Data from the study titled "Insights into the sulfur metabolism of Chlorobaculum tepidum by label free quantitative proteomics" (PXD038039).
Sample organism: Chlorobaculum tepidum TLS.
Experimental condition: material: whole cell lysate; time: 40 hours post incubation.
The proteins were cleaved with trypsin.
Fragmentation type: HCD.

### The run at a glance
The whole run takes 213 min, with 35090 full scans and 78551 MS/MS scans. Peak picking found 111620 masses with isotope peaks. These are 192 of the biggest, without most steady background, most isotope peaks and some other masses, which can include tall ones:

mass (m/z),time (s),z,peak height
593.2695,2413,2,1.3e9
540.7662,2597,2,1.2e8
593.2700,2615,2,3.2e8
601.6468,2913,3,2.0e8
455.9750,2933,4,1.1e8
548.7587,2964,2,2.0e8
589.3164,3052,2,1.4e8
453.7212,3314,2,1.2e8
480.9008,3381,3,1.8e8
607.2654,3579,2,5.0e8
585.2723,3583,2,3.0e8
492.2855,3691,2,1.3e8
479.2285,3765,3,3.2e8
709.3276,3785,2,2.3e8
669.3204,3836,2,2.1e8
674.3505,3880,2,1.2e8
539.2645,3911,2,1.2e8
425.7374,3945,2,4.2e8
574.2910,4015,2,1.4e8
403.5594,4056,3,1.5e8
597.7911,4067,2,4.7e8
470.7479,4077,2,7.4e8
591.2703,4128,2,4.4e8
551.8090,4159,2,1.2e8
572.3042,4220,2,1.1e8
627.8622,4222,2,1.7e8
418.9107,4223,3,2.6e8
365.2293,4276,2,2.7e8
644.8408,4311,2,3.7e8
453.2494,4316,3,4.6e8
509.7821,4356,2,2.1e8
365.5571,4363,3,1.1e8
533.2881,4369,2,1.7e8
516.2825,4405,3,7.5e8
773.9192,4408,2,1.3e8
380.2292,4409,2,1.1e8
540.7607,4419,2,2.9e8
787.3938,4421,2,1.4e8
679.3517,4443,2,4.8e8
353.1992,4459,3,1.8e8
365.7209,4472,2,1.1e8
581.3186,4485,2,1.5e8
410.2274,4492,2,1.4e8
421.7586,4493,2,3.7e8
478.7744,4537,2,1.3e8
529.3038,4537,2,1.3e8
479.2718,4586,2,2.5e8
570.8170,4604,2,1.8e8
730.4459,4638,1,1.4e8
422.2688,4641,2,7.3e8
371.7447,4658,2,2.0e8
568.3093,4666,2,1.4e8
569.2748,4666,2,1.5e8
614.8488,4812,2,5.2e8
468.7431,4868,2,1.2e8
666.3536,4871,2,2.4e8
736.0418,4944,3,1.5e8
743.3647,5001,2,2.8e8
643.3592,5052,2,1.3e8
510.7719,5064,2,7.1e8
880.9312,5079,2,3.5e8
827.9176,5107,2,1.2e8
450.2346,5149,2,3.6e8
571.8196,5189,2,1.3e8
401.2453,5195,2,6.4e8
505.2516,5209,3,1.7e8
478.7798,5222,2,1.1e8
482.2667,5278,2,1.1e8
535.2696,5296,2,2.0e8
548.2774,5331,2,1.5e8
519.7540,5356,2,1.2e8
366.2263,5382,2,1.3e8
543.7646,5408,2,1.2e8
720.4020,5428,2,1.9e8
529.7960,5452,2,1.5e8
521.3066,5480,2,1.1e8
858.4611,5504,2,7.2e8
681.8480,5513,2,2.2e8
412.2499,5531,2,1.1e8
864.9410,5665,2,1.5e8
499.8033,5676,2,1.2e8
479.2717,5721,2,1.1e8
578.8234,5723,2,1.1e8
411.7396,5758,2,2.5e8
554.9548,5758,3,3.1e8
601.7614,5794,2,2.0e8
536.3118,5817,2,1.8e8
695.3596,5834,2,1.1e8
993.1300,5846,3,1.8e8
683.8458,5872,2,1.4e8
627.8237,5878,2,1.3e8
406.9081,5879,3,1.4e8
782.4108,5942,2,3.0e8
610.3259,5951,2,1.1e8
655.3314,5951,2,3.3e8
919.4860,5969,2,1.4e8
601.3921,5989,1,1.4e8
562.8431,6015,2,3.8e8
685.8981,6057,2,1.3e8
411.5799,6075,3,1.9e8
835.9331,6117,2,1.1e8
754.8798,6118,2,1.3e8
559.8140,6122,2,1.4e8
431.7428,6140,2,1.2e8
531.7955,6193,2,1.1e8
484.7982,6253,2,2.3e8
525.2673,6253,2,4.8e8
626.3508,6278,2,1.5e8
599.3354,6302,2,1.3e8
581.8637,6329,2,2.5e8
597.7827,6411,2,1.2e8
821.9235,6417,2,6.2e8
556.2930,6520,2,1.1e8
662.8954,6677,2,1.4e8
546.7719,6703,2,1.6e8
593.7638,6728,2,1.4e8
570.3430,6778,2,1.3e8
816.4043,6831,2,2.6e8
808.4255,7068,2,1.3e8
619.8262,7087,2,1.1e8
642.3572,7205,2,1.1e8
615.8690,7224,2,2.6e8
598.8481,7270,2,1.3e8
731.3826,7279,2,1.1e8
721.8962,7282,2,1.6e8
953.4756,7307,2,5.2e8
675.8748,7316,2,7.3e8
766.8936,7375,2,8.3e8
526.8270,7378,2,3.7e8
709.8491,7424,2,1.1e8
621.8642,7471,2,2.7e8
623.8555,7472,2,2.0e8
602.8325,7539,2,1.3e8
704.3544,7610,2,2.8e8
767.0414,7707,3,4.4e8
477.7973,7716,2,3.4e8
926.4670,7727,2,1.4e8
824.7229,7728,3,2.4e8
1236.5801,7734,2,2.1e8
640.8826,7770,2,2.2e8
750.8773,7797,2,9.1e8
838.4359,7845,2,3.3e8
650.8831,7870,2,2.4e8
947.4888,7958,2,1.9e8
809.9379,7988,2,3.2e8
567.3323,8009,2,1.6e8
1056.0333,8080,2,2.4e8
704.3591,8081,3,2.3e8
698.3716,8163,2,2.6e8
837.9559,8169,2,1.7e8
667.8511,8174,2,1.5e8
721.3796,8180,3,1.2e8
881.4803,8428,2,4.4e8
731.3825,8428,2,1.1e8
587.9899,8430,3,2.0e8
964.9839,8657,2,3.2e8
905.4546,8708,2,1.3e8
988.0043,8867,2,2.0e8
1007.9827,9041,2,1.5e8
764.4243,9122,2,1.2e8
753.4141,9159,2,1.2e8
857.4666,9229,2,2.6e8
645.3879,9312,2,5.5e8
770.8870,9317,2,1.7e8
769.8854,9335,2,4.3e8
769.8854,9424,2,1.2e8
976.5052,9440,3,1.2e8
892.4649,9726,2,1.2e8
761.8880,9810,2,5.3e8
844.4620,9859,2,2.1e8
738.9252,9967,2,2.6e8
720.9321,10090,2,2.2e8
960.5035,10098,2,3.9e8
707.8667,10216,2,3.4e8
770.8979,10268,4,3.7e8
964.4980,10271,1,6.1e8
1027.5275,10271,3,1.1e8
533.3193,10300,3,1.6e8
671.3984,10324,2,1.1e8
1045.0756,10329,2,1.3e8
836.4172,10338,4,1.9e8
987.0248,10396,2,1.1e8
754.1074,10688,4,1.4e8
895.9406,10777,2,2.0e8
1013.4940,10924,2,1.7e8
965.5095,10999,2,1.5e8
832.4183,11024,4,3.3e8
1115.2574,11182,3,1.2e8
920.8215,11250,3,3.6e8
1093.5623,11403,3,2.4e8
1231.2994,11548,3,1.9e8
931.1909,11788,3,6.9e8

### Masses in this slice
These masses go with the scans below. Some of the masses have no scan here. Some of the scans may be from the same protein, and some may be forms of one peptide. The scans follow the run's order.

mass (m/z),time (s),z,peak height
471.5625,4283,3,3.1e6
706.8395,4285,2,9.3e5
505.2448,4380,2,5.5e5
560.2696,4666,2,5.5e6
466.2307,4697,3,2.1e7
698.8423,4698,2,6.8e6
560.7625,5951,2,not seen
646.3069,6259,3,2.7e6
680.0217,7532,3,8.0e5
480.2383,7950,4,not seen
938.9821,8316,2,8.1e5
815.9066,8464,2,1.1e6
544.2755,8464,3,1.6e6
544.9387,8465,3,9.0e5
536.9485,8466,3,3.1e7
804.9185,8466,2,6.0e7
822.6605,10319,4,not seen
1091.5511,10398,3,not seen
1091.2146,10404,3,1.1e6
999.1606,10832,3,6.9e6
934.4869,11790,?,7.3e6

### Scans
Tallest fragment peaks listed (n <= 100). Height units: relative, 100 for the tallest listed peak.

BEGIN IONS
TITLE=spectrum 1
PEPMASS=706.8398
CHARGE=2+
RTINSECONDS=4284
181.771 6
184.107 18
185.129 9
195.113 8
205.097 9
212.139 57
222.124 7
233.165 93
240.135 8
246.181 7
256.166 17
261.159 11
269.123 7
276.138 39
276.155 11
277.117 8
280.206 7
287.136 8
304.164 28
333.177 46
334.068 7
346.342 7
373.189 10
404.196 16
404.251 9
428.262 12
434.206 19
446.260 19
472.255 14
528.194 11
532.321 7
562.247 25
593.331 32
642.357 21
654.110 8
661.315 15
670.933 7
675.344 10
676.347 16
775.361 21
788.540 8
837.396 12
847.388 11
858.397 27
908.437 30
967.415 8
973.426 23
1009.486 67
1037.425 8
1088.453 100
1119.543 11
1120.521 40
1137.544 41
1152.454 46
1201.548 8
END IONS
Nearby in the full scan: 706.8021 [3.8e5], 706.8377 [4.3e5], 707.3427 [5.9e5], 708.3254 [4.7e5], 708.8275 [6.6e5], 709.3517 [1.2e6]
Fragment annotation: y2 +EK = 276.155 | y3 +G = 333.177 | y4 +L = 446.260 | y5 +F = 593.331 | y7 +ED = 837.396 | y8 +A = 908.437 | y9 +T = 1009.486 | b2 +M[Oxidation]K = 276.138 | b3 +Q = 404.196 | b8 = 967.415 | y10-18 = 1119.543 | y10-17 = 1120.521 | b2-64 = 212.139
Best match: M[Oxidation]KQTAEDFLGEK
Confidence: confident, 99%
Other candidates: none
Protein: Chaperone protein DnaK (dnaK, Q8KEP3)
Likely also present: FIDDM[Oxidation]NVEEER, 2+, precursor 706.80. Ions: b2 = 261.159 | y2 = 304.164 | y4 = 562.247 | y5 = 661.315 | y6 = 775.361 | y8 = 1037.425 | y9 = 1152.454

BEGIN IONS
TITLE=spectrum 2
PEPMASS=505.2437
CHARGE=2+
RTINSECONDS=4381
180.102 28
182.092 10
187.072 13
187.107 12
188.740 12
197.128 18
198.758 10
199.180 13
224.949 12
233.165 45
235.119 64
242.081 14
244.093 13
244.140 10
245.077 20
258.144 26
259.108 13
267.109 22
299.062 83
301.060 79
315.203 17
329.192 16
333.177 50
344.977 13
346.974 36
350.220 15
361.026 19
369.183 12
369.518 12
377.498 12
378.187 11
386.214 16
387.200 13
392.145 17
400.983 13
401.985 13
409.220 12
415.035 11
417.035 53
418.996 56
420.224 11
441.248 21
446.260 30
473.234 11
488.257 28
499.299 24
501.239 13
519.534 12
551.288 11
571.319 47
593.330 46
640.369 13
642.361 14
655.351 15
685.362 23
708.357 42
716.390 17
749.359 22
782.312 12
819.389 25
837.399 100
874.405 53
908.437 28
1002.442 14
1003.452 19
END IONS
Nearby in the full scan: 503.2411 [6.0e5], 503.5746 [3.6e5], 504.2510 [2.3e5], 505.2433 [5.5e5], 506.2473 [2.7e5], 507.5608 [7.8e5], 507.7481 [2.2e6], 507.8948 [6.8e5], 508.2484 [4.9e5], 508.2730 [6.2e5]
Against scan 1, this peptide measures about 403.19 Da lighter. Recurring here: scan 1's y3, y4, y5, y7 and y8.
Fragment annotation: y3 +GEK = 333.177 | y4 +L = 446.260 | y5 +F = 593.330 | y6 +D = 708.357 | y7 +E = 837.399 | y8 +A = 908.437 | y2-18 = 258.144 | y7-18 = 819.389 | EDF internal = 392.145
Best match: TAEDFLGEK
Confidence: confident, 99%
Other candidates: none
Protein: Chaperone protein DnaK (dnaK, Q8KEP3)

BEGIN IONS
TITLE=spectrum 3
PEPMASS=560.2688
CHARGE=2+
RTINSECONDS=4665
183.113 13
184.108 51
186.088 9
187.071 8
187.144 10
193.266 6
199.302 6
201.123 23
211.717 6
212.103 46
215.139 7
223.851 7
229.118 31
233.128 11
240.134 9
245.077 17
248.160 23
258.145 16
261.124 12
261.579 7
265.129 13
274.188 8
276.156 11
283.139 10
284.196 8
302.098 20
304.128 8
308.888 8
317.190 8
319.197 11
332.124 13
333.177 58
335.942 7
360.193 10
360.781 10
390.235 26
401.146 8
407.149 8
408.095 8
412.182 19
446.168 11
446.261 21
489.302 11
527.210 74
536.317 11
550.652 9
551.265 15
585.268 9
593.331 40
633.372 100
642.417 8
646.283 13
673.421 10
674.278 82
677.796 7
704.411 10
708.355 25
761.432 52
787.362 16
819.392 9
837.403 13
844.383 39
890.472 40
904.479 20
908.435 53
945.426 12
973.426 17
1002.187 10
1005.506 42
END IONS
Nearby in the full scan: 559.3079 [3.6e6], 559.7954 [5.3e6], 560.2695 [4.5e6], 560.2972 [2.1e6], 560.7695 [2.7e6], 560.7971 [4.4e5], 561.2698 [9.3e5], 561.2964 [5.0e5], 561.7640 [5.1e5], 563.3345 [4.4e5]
Relative to scan 2, the neutral mass is about 110.05 Da heavier. The peaks in common include scan 2's y3, y4, y5, y6, y7 and y8.
Fragment annotation: y2 +EK = 276.156 | y3 +G = 333.177 | y4 +L = 446.261 | y5 +F = 593.331 | y6 +D = 708.355 | y7 +E = 837.403 | y8 +A = 908.435 | b2 +QT[Dehydrated] = 212.103 | b3 +A = 283.139 | b4 +E = 412.182 | b5 +D = 527.210 | b6 +F = 674.278 | b7 +L = 787.362 | b8 +G = 844.383 | b9 +E = 973.426 | y2-18 = 258.145 | y7-18 = 819.392 | b3-18 = 265.129 | a2 = 184.108 | a6 = 646.283 | a9 = 945.426 | precursor-18^2 = 551.265 | GE internal = 187.071 | ED internal = 245.077
Best match: QT[Dehydrated]AEDFLGEK
Confidence: fairly confident, 85%
Other candidates: none
Protein: Chaperone protein DnaK (dnaK, Q8KEP3)

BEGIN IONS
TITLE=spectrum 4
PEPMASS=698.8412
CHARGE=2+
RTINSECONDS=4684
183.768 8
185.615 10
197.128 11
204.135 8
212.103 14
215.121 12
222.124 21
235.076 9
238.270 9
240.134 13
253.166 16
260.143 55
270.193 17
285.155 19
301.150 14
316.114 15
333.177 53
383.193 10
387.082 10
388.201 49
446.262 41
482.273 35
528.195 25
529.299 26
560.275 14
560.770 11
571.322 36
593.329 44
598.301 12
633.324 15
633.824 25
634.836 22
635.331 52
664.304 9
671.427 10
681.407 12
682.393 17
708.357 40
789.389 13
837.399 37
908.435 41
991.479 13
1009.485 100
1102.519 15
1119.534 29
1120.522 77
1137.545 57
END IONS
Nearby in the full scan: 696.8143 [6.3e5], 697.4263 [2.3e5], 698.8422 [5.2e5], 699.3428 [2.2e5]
Against scan 1, the neutral mass is about 16.00 Da lighter. Shared peaks include scan 1's y3, y4, y5, y7, y8 and y9. Shifted by that mass: that scan's b2 to 260.143, b3 to 388.201.
Fragment annotation: y3 +GEK = 333.177 | y4 +L = 446.262 | y5 +F = 593.329 | y6 +D = 708.357 | y7 +E = 837.399 | y8 +A = 908.435 | y9 +T = 1009.485 | y10 +Q = 1137.545 | y11^2 +K = 633.324 | b2 +MK = 260.143 | b3 +Q = 388.201 | y9-18 = 991.479 | y10-18 = 1119.534 | y10-17 = 1120.522 | QTA internal = 301.150 | AED internal = 316.114
Best match: MKQTAEDFLGEK
Confidence: confident, 99%
Other candidates: none
Protein: Chaperone protein DnaK (dnaK, Q8KEP3)

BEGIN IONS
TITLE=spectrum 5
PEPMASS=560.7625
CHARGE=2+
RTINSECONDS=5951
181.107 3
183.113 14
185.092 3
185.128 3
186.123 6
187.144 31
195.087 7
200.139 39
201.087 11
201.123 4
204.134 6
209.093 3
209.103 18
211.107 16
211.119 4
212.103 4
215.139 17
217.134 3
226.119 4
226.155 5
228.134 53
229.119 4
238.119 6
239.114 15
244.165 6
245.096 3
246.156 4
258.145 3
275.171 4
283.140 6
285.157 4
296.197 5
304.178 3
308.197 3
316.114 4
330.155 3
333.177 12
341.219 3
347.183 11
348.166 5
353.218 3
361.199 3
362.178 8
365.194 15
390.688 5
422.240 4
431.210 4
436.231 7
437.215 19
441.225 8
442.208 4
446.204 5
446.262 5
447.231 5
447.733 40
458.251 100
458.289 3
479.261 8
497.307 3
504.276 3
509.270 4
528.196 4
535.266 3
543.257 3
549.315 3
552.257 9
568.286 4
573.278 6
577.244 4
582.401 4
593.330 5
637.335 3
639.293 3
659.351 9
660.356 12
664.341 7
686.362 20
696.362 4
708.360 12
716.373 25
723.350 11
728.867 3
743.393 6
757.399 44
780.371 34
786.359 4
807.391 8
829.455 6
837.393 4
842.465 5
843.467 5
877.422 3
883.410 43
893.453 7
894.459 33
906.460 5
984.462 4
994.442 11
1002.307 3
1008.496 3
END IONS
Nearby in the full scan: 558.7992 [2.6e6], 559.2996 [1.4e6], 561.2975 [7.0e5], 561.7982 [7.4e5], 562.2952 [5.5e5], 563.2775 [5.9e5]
Relative to scan 3, the neutral mass is about 0.99 Da heavier. Shared peaks include that scan's y3, y4, y5, y6 and y7. Shifted by that mass: scan 3's b5 to 528.196.
Fragment annotation: y3 +GEK = 333.177 | y4 +L = 446.262 | y5 +F = 593.330 | y6 +D = 708.360 | y7 +E = 837.393 | b5 = 528.196 | y2-18 = 258.145 | y8-17^2 = 446.204 | a2 = 185.092 | precursor-17^2 = 552.257
Best match: [Gln->pyro-Glu]-QTAEDFLGEK
Confidence: fairly confident, 90%
Other candidates: none
Protein: Chaperone protein DnaK (dnaK, Q8KEP3)
Likely also present: LNIGPM[Oxidation]GFAGK, 2+, precursor 560.80. Ions: y2 = 204.134 | b2 = 228.134 | y3 = 275.171 | b3 = 341.219 | y4 = 422.240 | y5 = 479.261 | y7 = 723.350 | y8 = 780.371 | y9 = 893.453

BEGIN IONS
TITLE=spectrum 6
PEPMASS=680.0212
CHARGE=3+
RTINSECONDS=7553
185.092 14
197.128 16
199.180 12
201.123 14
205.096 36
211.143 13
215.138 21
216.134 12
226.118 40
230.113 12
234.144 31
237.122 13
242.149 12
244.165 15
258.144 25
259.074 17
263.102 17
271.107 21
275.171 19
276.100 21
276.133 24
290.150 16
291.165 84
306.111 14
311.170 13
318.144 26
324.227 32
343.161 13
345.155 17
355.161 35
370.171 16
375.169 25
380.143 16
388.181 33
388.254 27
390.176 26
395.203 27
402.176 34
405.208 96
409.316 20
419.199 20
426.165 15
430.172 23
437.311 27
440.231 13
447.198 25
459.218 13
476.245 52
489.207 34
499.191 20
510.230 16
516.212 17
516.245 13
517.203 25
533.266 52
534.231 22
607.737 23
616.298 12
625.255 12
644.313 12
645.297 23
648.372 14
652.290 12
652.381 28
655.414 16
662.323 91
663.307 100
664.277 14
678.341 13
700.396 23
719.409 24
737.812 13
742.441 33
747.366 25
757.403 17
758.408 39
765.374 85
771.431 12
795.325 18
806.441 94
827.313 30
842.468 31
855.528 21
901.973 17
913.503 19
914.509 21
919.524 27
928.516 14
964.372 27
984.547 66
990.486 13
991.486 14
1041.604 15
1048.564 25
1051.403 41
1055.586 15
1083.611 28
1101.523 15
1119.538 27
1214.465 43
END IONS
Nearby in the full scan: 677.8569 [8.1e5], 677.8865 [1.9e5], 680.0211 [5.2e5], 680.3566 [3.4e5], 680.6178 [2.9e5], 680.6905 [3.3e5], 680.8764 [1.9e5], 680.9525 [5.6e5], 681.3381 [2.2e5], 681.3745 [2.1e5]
Fragment annotation: y2 +QK = 275.171 | y3 +L = 388.254 | y5 +M[Oxidation]I = 648.372 | y6 +A = 719.409 | y7 +S = 806.441 | y8 +I = 919.524 | y9 +E = 1048.564 | b5^2 = 258.144 | b6 +Y = 678.341 | b7 +S = 765.374 | b9 +PQ = 990.486 | y6-64 = 655.414 | y7-64 = 742.441 | y8-64 = 855.528 | b7-18 = 747.366 | b10-18 = 1101.523 | b9 13C = 991.486
Best match: IGDKTYSPQEISAM[Oxidation]ILQK
Confidence: confident, 99%
Other candidates: none
Protein: Chaperone protein DnaK (dnaK, Q8KEP3)
Likely also present: WTYDFLYSHSDDDGYR, 3+, precursor 680.62. Ions: y3 = 395.203 | y4 = 510.230 | y5 = 625.255 | y7 = 827.313 | y8 = 964.372 | y9 = 1051.403 | y10 = 1214.465

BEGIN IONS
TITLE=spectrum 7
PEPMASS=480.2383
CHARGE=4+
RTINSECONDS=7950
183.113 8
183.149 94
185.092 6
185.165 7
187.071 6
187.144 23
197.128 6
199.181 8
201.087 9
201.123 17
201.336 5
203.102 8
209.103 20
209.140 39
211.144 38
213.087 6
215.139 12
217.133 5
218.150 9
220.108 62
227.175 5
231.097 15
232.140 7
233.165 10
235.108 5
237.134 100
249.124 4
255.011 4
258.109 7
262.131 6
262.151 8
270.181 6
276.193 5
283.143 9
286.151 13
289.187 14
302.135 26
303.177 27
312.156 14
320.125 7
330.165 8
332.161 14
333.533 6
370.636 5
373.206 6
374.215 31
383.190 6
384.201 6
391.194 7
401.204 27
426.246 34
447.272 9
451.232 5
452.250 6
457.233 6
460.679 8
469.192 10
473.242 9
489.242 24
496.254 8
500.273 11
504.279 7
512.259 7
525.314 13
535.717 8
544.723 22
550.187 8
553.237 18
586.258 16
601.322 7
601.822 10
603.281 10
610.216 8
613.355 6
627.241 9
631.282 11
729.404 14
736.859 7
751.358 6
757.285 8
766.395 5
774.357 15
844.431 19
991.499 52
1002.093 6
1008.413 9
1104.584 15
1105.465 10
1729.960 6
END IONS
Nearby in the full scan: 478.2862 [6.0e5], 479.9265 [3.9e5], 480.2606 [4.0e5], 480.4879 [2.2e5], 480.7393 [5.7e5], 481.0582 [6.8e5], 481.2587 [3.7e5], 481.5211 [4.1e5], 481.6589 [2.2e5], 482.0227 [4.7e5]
Fragment annotation: y2 +QR = 303.177 | y3 +A = 374.215 | y5 +ND[Cation:Al] = 627.241 | y7^2 +YF = 469.192 | y8 +A = 1008.413 | y9 +P = 1105.465 | y9^2 = 553.237 | b2 +VT = 201.123 | b3 +E = 330.165 | b4 +A = 401.204 | b5 +V = 500.273 | b6 +I = 613.355 | y2-17 = 286.151 | y5-17 = 610.216 | y6-17 = 757.285 | y7-17^2 = 460.679 | y9-17^2 = 544.723 | b2-18 = 183.113 | b3-18 = 312.156 | b4-18 = 383.190 | a4 = 373.206 | TEA internal = 302.135 | PAY internal = 332.161
Best match: VTEAVITVPAYFNDAQR, carrying an aluminium ion in place of three protons (+23.958 Da) at an undetermined site
Confidence: fairly confident, 90%
Other candidates: none
Protein: Chaperone protein DnaK (dnaK, Q8KEP3)

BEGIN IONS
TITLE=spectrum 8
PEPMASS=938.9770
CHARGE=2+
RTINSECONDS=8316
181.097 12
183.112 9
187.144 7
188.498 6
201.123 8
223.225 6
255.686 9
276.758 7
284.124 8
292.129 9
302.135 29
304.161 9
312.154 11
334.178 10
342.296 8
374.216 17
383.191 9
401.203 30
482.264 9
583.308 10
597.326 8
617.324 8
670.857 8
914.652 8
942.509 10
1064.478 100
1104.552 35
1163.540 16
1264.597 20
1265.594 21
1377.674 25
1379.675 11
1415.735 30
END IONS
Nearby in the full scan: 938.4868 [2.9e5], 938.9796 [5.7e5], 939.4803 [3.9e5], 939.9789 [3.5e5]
Fragment annotation: y3 +AQR = 374.216 | y9 = 1064.478 | y10 +V = 1163.540 | y11 +T = 1264.597 | y12 +I = 1377.674 | b2 +VT = 201.123 | b4 +EA = 401.203 | b2-18 = 183.112 | b3-18 = 312.154 | b4-18 = 383.191 | b5-18 = 482.264 | TEA-18 internal = 284.124 | TEA internal = 302.135 | y11 13C = 1265.594
Best match: VTEAVITVPAYFN[Ammonia-loss]DAQR
Confidence: doubtful, 35%
Other candidates: none
Protein: Chaperone protein DnaK (dnaK, Q8KEP3), if the peptide is right

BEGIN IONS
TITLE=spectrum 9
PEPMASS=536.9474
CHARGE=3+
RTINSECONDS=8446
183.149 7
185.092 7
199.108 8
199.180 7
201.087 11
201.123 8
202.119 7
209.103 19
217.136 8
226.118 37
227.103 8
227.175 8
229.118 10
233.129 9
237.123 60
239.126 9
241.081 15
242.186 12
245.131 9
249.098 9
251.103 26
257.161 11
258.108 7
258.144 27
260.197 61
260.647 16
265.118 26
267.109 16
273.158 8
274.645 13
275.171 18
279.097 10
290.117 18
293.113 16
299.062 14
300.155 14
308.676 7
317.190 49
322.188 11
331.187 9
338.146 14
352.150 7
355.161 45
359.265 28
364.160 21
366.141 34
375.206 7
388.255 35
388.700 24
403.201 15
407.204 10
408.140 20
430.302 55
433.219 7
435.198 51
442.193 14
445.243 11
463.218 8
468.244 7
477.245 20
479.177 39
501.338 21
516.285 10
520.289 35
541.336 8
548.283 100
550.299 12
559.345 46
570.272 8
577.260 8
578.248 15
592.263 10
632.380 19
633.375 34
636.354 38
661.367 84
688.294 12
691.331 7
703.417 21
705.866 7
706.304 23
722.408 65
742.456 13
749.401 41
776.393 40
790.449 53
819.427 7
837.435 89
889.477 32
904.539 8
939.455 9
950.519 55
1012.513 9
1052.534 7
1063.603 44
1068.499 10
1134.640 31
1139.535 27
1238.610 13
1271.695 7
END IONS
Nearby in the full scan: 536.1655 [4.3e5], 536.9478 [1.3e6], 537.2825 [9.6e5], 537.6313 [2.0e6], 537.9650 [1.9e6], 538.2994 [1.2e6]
Fragment annotation: y2 +QK = 275.171 | y3 +L = 388.255 | y4 +I = 501.338 | y5 +M = 632.380 | y6 +A = 703.417 | y7 +S = 790.449 | b2 +TY = 265.118 | b3 +S = 352.150 | b5 +PQ = 577.260 | b6 +E = 706.304 | y2-18 = 257.161 | y2-17 = 258.144 | b6-18 = 688.294 | a2 = 237.123
Best match: TYSPQEISAMILQK
Confidence: confident, 99%
Other candidates: none
Protein: Chaperone protein DnaK (dnaK, Q8KEP3)
Likely also present: LPEHALLDYEAVLK, 3+, precursor 537.63. Ions: y2 = 260.197 | y3 = 359.265 | y4 = 430.302 | b4 = 477.245 | b5 = 548.283 | y5 = 559.345 | b6 = 661.367 | y6 = 722.408 | y7 = 837.435 | b8 = 889.477 | y8 = 950.519 | b9 = 1052.534 | y9 = 1063.603 | y10 = 1134.640 | y11 = 1271.695

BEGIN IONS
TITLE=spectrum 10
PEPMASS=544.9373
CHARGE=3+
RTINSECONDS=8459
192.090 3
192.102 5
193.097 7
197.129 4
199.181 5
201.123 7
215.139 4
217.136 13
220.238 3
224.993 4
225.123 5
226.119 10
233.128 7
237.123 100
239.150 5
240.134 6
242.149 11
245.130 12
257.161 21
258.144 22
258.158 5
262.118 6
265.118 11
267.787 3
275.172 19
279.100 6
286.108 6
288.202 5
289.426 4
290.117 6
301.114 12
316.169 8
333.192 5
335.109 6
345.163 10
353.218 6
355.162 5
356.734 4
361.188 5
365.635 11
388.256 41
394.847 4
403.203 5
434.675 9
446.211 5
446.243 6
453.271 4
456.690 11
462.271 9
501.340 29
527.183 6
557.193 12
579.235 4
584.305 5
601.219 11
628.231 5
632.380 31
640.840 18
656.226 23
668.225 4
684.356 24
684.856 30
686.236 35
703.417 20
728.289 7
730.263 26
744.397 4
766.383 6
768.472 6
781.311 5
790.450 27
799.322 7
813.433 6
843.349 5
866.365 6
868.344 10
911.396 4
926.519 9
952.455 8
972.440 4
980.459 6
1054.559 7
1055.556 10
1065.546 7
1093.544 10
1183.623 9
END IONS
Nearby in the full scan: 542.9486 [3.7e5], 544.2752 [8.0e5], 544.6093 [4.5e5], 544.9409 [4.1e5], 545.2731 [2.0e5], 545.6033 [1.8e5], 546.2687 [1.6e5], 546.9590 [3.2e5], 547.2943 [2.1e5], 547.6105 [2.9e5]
Against scan 9, the neutral mass is about 23.97 Da heavier. Recurring here: that scan's b2, y2, y3, y4, y5, y6 and y7. Moved by the same mass: scan 9's b6 to 730.263.
Fragment annotation: y2 +QK = 275.172 | y3 +L = 388.256 | y4 +I = 501.340 | y5 +M = 632.380 | y6 +A = 703.417 | y7 +S = 790.450 | b2 +TY = 265.118 | b6 = 730.263 | b7 +I = 843.349 | y2-18 = 257.161 | y2-17 = 258.144 | a2 = 237.123 | SAM internal = 290.117 | AMI internal = 316.169 | ISAM internal = 403.203 | PQE[Cation:Al]IS internal = 579.235
Best match: TYSPQEISAMILQK, carrying an aluminium ion in place of three protons (+23.958 Da) at an undetermined site
Confidence: fairly confident, 90%
Other candidates: none
Protein: Chaperone protein DnaK (dnaK, Q8KEP3)

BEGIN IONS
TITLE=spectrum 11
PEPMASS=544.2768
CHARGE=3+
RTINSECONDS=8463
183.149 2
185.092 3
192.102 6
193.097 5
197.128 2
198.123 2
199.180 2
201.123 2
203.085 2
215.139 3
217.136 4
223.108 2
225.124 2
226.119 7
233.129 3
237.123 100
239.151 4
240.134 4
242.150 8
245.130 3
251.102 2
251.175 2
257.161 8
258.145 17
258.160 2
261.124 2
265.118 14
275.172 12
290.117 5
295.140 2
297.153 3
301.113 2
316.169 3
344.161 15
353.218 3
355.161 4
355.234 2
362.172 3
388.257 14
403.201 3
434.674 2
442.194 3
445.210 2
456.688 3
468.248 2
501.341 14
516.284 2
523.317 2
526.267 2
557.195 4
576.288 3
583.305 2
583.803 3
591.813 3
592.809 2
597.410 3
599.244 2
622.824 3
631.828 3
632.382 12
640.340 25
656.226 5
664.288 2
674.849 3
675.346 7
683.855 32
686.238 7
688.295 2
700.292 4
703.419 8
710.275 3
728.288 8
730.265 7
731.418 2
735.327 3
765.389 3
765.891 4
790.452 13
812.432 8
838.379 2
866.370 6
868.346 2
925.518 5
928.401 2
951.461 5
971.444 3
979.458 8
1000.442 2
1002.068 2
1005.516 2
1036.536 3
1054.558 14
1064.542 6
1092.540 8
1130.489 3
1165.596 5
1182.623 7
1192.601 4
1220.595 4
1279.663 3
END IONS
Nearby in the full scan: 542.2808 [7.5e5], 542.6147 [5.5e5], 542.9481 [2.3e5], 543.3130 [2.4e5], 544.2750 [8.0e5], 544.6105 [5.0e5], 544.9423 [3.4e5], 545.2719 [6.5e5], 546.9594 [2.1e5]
Against scan 9, this peptide measures about 21.99 Da heavier. Recurring here: scan 9's b2, y2, y3, y4, y5, y6 and y7. Moved by the same mass: scan 9's b6 to 728.288.
Fragment annotation: y2 +QK = 275.172 | y3 +L = 388.257 | y4 +I = 501.341 | y4^2 = 251.175 | y5 +M = 632.382 | y6 +A = 703.419 | y7 +S = 790.452 | y9 +E[Cation:Na]I = 1054.558 | y10 +Q = 1182.623 | y10^2 = 591.813 | y11 +P = 1279.663 | y11^2 = 640.340 | y12^2 +S = 683.855 | y13^2 +Y = 765.389 | b2 +TY = 265.118 | b6 = 728.288 | b8 +IS = 928.401 | b10 +AM = 1130.489 | y2-18 = 257.161 | y2-17 = 258.145 | y10-17 = 1165.596 | y10-17^2 = 583.305 | y11-17^2 = 631.828 | y12-18^2 = 674.849 | y12-17^2 = 675.346 | b6-18 = 710.275 | a2 = 237.123 | a6 = 700.292 | SP internal = 185.092 | PQ-28 internal = 198.123 | IS internal = 201.123 | AM internal = 203.085 | YS-28 internal = 223.108 | PQ internal = 226.119 | LQ internal = 242.150 | YS internal = 251.102 | SAM internal = 290.117 | AMI internal = 316.169 | ILQ internal = 355.234 | ISAM internal = 403.201 | y10-17^2 13C = 583.803 | y13^2 13C = 765.891
Best match: TYSPQEISAMILQK with a sodium ion in place of a proton (+21.982 Da); the site is not settled
Confidence: fairly confident, 90%
Other candidates: none
Protein: Chaperone protein DnaK (dnaK, Q8KEP3)

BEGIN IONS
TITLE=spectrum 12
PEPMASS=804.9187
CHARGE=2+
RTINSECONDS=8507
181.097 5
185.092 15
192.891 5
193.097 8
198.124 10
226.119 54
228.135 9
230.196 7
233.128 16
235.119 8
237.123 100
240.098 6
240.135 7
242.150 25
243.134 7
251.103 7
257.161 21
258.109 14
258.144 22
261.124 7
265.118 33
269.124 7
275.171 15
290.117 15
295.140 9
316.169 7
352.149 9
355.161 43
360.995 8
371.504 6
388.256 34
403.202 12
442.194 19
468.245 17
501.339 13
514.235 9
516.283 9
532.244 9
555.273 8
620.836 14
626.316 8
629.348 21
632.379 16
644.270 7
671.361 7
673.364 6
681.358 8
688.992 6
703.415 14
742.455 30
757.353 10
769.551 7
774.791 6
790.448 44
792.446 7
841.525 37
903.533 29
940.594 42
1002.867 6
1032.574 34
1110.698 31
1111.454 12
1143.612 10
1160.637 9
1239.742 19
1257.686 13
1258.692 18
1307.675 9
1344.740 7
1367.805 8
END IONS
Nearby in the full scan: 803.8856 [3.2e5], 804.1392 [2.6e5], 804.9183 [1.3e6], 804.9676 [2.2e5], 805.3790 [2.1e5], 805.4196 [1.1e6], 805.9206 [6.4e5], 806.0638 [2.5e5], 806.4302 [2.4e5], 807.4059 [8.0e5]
The same neutral mass as scan 9, in a different charge state. Shared peaks include scan 9's b2, b3, y2, y3, y4, y5, y6 and y7.
Fragment annotation: y2 +QK = 275.171 | y3 +L = 388.256 | y4 +I = 501.339 | y5 +M = 632.379 | y6 +A = 703.415 | y7 +S = 790.448 | y8 +I = 903.533 | y9 +E = 1032.574 | y10 +Q = 1160.637 | y11 +P = 1257.686 | y11^2 = 629.348 | b2 +TY = 265.118 | b3 +S = 352.149 | y2-18 = 257.161 | y2-17 = 258.144 | y10-17 = 1143.612 | y11-17^2 = 620.836 | a2 = 237.123 | SAM internal = 290.117 | AMI internal = 316.169 | PQE internal = 355.161 | ISAM internal = 403.202 | SPQE internal = 442.194 | PQEI internal = 468.245 | PQEIS internal = 555.273 | PQEISA internal = 626.316 | y11 13C = 1258.692
Best match: TYSPQEISAMILQK
Confidence: confident, 99%
Other candidates: none
Protein: Chaperone protein DnaK (dnaK, Q8KEP3)

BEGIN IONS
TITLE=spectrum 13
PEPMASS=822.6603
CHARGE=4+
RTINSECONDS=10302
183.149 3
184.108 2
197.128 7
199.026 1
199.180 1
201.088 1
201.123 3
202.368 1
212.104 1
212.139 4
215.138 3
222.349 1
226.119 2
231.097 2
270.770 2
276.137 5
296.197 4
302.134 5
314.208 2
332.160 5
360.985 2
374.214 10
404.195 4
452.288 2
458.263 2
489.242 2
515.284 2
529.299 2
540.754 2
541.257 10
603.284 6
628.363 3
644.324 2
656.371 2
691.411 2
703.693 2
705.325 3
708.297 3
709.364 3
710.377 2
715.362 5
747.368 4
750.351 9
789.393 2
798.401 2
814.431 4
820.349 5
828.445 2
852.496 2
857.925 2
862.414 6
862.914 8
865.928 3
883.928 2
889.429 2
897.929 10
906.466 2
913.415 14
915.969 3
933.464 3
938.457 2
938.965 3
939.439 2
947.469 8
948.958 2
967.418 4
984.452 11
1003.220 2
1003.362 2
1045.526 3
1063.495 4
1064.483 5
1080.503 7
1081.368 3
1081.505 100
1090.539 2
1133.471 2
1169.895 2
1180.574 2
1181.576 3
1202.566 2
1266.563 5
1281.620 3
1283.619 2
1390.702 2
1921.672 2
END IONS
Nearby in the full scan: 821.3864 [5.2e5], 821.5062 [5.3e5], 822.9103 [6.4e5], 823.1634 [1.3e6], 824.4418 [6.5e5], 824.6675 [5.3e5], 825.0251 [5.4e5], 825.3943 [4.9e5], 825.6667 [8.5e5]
Relative to scan 1, this peptide measures about 1874.95 Da heavier. Shared peaks include that scan's b2, b3 and b8.
Fragment annotation: y3 +AQR = 374.214 | y4 +D = 489.242 | y5 +N = 603.284 | y6 +F = 750.351 | y7 +Y = 913.415 | y8 +A = 984.452 | y9 +P = 1081.505 | y9^2 = 541.257 | y10 +V = 1180.574 | y11 +T = 1281.620 | b2 +M[Oxidation]K = 276.137 | b3 +Q = 404.195 | b6 +TAE = 705.325 | b7 +D = 820.349 | b8 +F = 967.418 | b9 +L = 1080.503 | b9^2 = 540.754 | b11 +GE = 1266.563 | b13^2 +KV = 747.368 | b15^2 +TE = 862.414 | b16^2 +A = 897.929 | b17^2 +V = 947.469 | y9-17 = 1064.483 | b2-64 = 212.139 | b11-64 = 1202.566 | b17-18^2 = 938.457 | b19-18^2 = 1045.526 | VP internal = 197.128 | AE internal = 201.088 | VT internal = 201.123 | IT internal = 215.138 | TE internal = 231.097 | VIT-18 internal = 296.197 | TAE internal = 302.134 | VIT internal = 314.208 | PAY internal = 332.160 | EKVT internal = 458.263 | PAYFND internal = 708.297 | b15^2 13C = 862.914 | b17-18^2 13C = 938.965 | y10 13C = 1181.576
Best match: M[Oxidation]KQTAEDFLGEKVTEAVITVPAYFNDAQR
Confidence: confident, 99%
Other candidates: none
Protein: Chaperone protein DnaK (dnaK, Q8KEP3)

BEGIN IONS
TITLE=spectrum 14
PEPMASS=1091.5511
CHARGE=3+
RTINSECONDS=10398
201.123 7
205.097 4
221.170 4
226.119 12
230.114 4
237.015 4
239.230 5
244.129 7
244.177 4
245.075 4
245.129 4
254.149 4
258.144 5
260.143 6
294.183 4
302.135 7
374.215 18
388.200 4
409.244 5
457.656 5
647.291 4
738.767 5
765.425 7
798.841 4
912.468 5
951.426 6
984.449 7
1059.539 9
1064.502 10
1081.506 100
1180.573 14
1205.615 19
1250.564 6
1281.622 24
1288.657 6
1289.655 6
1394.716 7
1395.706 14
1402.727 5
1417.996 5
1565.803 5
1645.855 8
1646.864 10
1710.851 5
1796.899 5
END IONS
Fragment annotation: y3 +AQR = 374.215 | y8 = 984.449 | y9 +P = 1081.506 | y10 +V = 1180.573 | y11 +T = 1281.622 | y12 +I = 1394.716 | b2 +MK = 260.143 | b3 +Q = 388.200 | b4^2 +T = 245.129 | b8 = 951.426 | b9 +L = 1064.502 | b11 +GE = 1250.564 | VT internal = 201.123 | QT internal = 230.114 | ED internal = 245.075 | EK internal = 258.144 | TAE internal = 302.135
Best match: MKQTAEDFLGEKVTEAVITVPAYFNDAQR selected as M+1
Confidence: fairly confident, 90%
Other candidates: none
Protein: Chaperone protein DnaK (dnaK, Q8KEP3)

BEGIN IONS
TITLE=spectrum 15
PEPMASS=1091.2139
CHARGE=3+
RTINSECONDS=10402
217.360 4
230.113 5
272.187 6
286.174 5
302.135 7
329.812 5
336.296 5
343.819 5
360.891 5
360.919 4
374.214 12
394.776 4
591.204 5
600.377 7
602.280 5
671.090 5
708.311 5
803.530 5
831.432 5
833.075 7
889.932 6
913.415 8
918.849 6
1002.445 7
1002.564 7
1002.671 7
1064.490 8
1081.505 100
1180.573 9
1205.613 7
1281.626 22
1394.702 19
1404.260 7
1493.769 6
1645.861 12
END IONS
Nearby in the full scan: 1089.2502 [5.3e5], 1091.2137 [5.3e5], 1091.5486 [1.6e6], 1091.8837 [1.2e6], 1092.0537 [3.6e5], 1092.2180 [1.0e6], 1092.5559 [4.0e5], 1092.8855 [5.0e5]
Relative to scan 13, the neutral mass is about 15.99 Da lighter. Recurring here: that scan's y3, y7, y9, y10 and y11. Moved by the same mass, divided by the ion's charge: that scan's b16^2 to 889.932.
Fragment annotation: y3 +AQR = 374.214 | y7 = 913.415 | y9 +PA = 1081.505 | y10 +V = 1180.573 | y11 +T = 1281.626 | y12 +I = 1394.702 | y13 +V = 1493.769 | b16^2 = 889.932 | QT internal = 230.113 | TAE internal = 302.135
Best match: MKQTAEDFLGEKVTEAVITVPAYFNDAQR
Confidence: fairly confident, 90%
Other candidates: none
Protein: Chaperone protein DnaK (dnaK, Q8KEP3)

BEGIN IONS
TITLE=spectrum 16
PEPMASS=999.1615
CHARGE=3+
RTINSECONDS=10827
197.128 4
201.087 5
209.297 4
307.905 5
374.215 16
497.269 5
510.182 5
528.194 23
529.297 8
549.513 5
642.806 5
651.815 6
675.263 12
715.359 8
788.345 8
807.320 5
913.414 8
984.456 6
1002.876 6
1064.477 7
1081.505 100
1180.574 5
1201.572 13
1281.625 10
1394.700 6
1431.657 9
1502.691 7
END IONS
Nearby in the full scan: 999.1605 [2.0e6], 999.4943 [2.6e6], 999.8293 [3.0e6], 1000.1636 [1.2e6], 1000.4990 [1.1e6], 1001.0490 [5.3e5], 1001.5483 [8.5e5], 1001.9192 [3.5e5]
Against scan 15, this peptide measures about 276.16 Da lighter. Recurring here: that scan's y3, y7, y9, y10, y11 and y12.
Fragment annotation: y3 +AQR = 374.215 | y7 = 913.414 | y8 +A = 984.456 | y9 +P = 1081.505 | y10 +V = 1180.574 | y11 +T = 1281.625 | y12 +I = 1394.700 | b5 = 528.194 | b6 +F = 675.263 | b7 +L = 788.345 | b11 = 1201.572 | b12^2 +T = 651.815 | b13 +E = 1431.657 | b14 +A = 1502.691 | y9-17 = 1064.477 | b5-18 = 510.182 | b12-18^2 = 642.806 | VP internal = 197.128 | AE internal = 201.087
Best match: [Gln->pyro-Glu]-QTAEDFLGEKVTEAVITVPAYFNDAQR
Confidence: confident, 99%
Other candidates: none
Protein: Chaperone protein DnaK (dnaK, Q8KEP3)

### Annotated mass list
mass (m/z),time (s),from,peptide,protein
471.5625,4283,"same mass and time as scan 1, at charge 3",M[Oxidation]KQTAEDFLGEK,dnaK
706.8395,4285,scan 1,M[Oxidation]KQTAEDFLGEK,dnaK
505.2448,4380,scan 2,TAEDFLGEK,dnaK
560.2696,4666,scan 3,QT[Dehydrated]AEDFLGEK,dnaK
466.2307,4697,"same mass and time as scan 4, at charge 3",MKQTAEDFLGEK,dnaK
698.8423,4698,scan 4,MKQTAEDFLGEK,dnaK
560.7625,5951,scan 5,[Gln->pyro-Glu]-QTAEDFLGEK,dnaK
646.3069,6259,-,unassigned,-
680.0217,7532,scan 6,IGDKTYSPQEISAM[Oxidation]ILQK,dnaK
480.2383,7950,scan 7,"VTEAVITVPAYFNDAQR plus an aluminium ion in place of three protons (+23.958 Da), site not determined",dnaK
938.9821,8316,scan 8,VTEAVITVPAYFN[Ammonia-loss]DAQR (only a guess),"dnaK, if the peptide is right"
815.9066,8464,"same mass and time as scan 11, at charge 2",TYSPQEISAMILQK + a sodium ion in place of a proton (+21.982 Da) (site open),dnaK
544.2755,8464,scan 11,"TYSPQEISAMILQK, carrying a sodium ion in place of a proton (+21.982 Da) at an undetermined site",dnaK
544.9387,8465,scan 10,TYSPQEISAMILQK + an aluminium ion in place of three protons (+23.958 Da) (site open),dnaK
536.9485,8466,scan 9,TYSPQEISAMILQK,dnaK
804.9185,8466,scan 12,TYSPQEISAMILQK,dnaK
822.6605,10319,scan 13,M[Oxidation]KQTAEDFLGEKVTEAVITVPAYFNDAQR,dnaK
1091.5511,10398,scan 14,MKQTAEDFLGEKVTEAVITVPAYFNDAQR selected as M+1,dnaK
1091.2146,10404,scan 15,MKQTAEDFLGEKVTEAVITVPAYFNDAQR,dnaK
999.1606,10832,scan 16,[Gln->pyro-Glu]-QTAEDFLGEKVTEAVITVPAYFNDAQR,dnaK
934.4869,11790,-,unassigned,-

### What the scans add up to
- Scans 1, 2, 3, 4, 5, 6, 7, 9, 10, 11, 12, 13, 14, 15 and 16: 8 peptides of Chaperone protein DnaK (dnaK, Q8KEP3). These scans cover residues 102-148 of its 633 residues. Scan 8 may belong here too.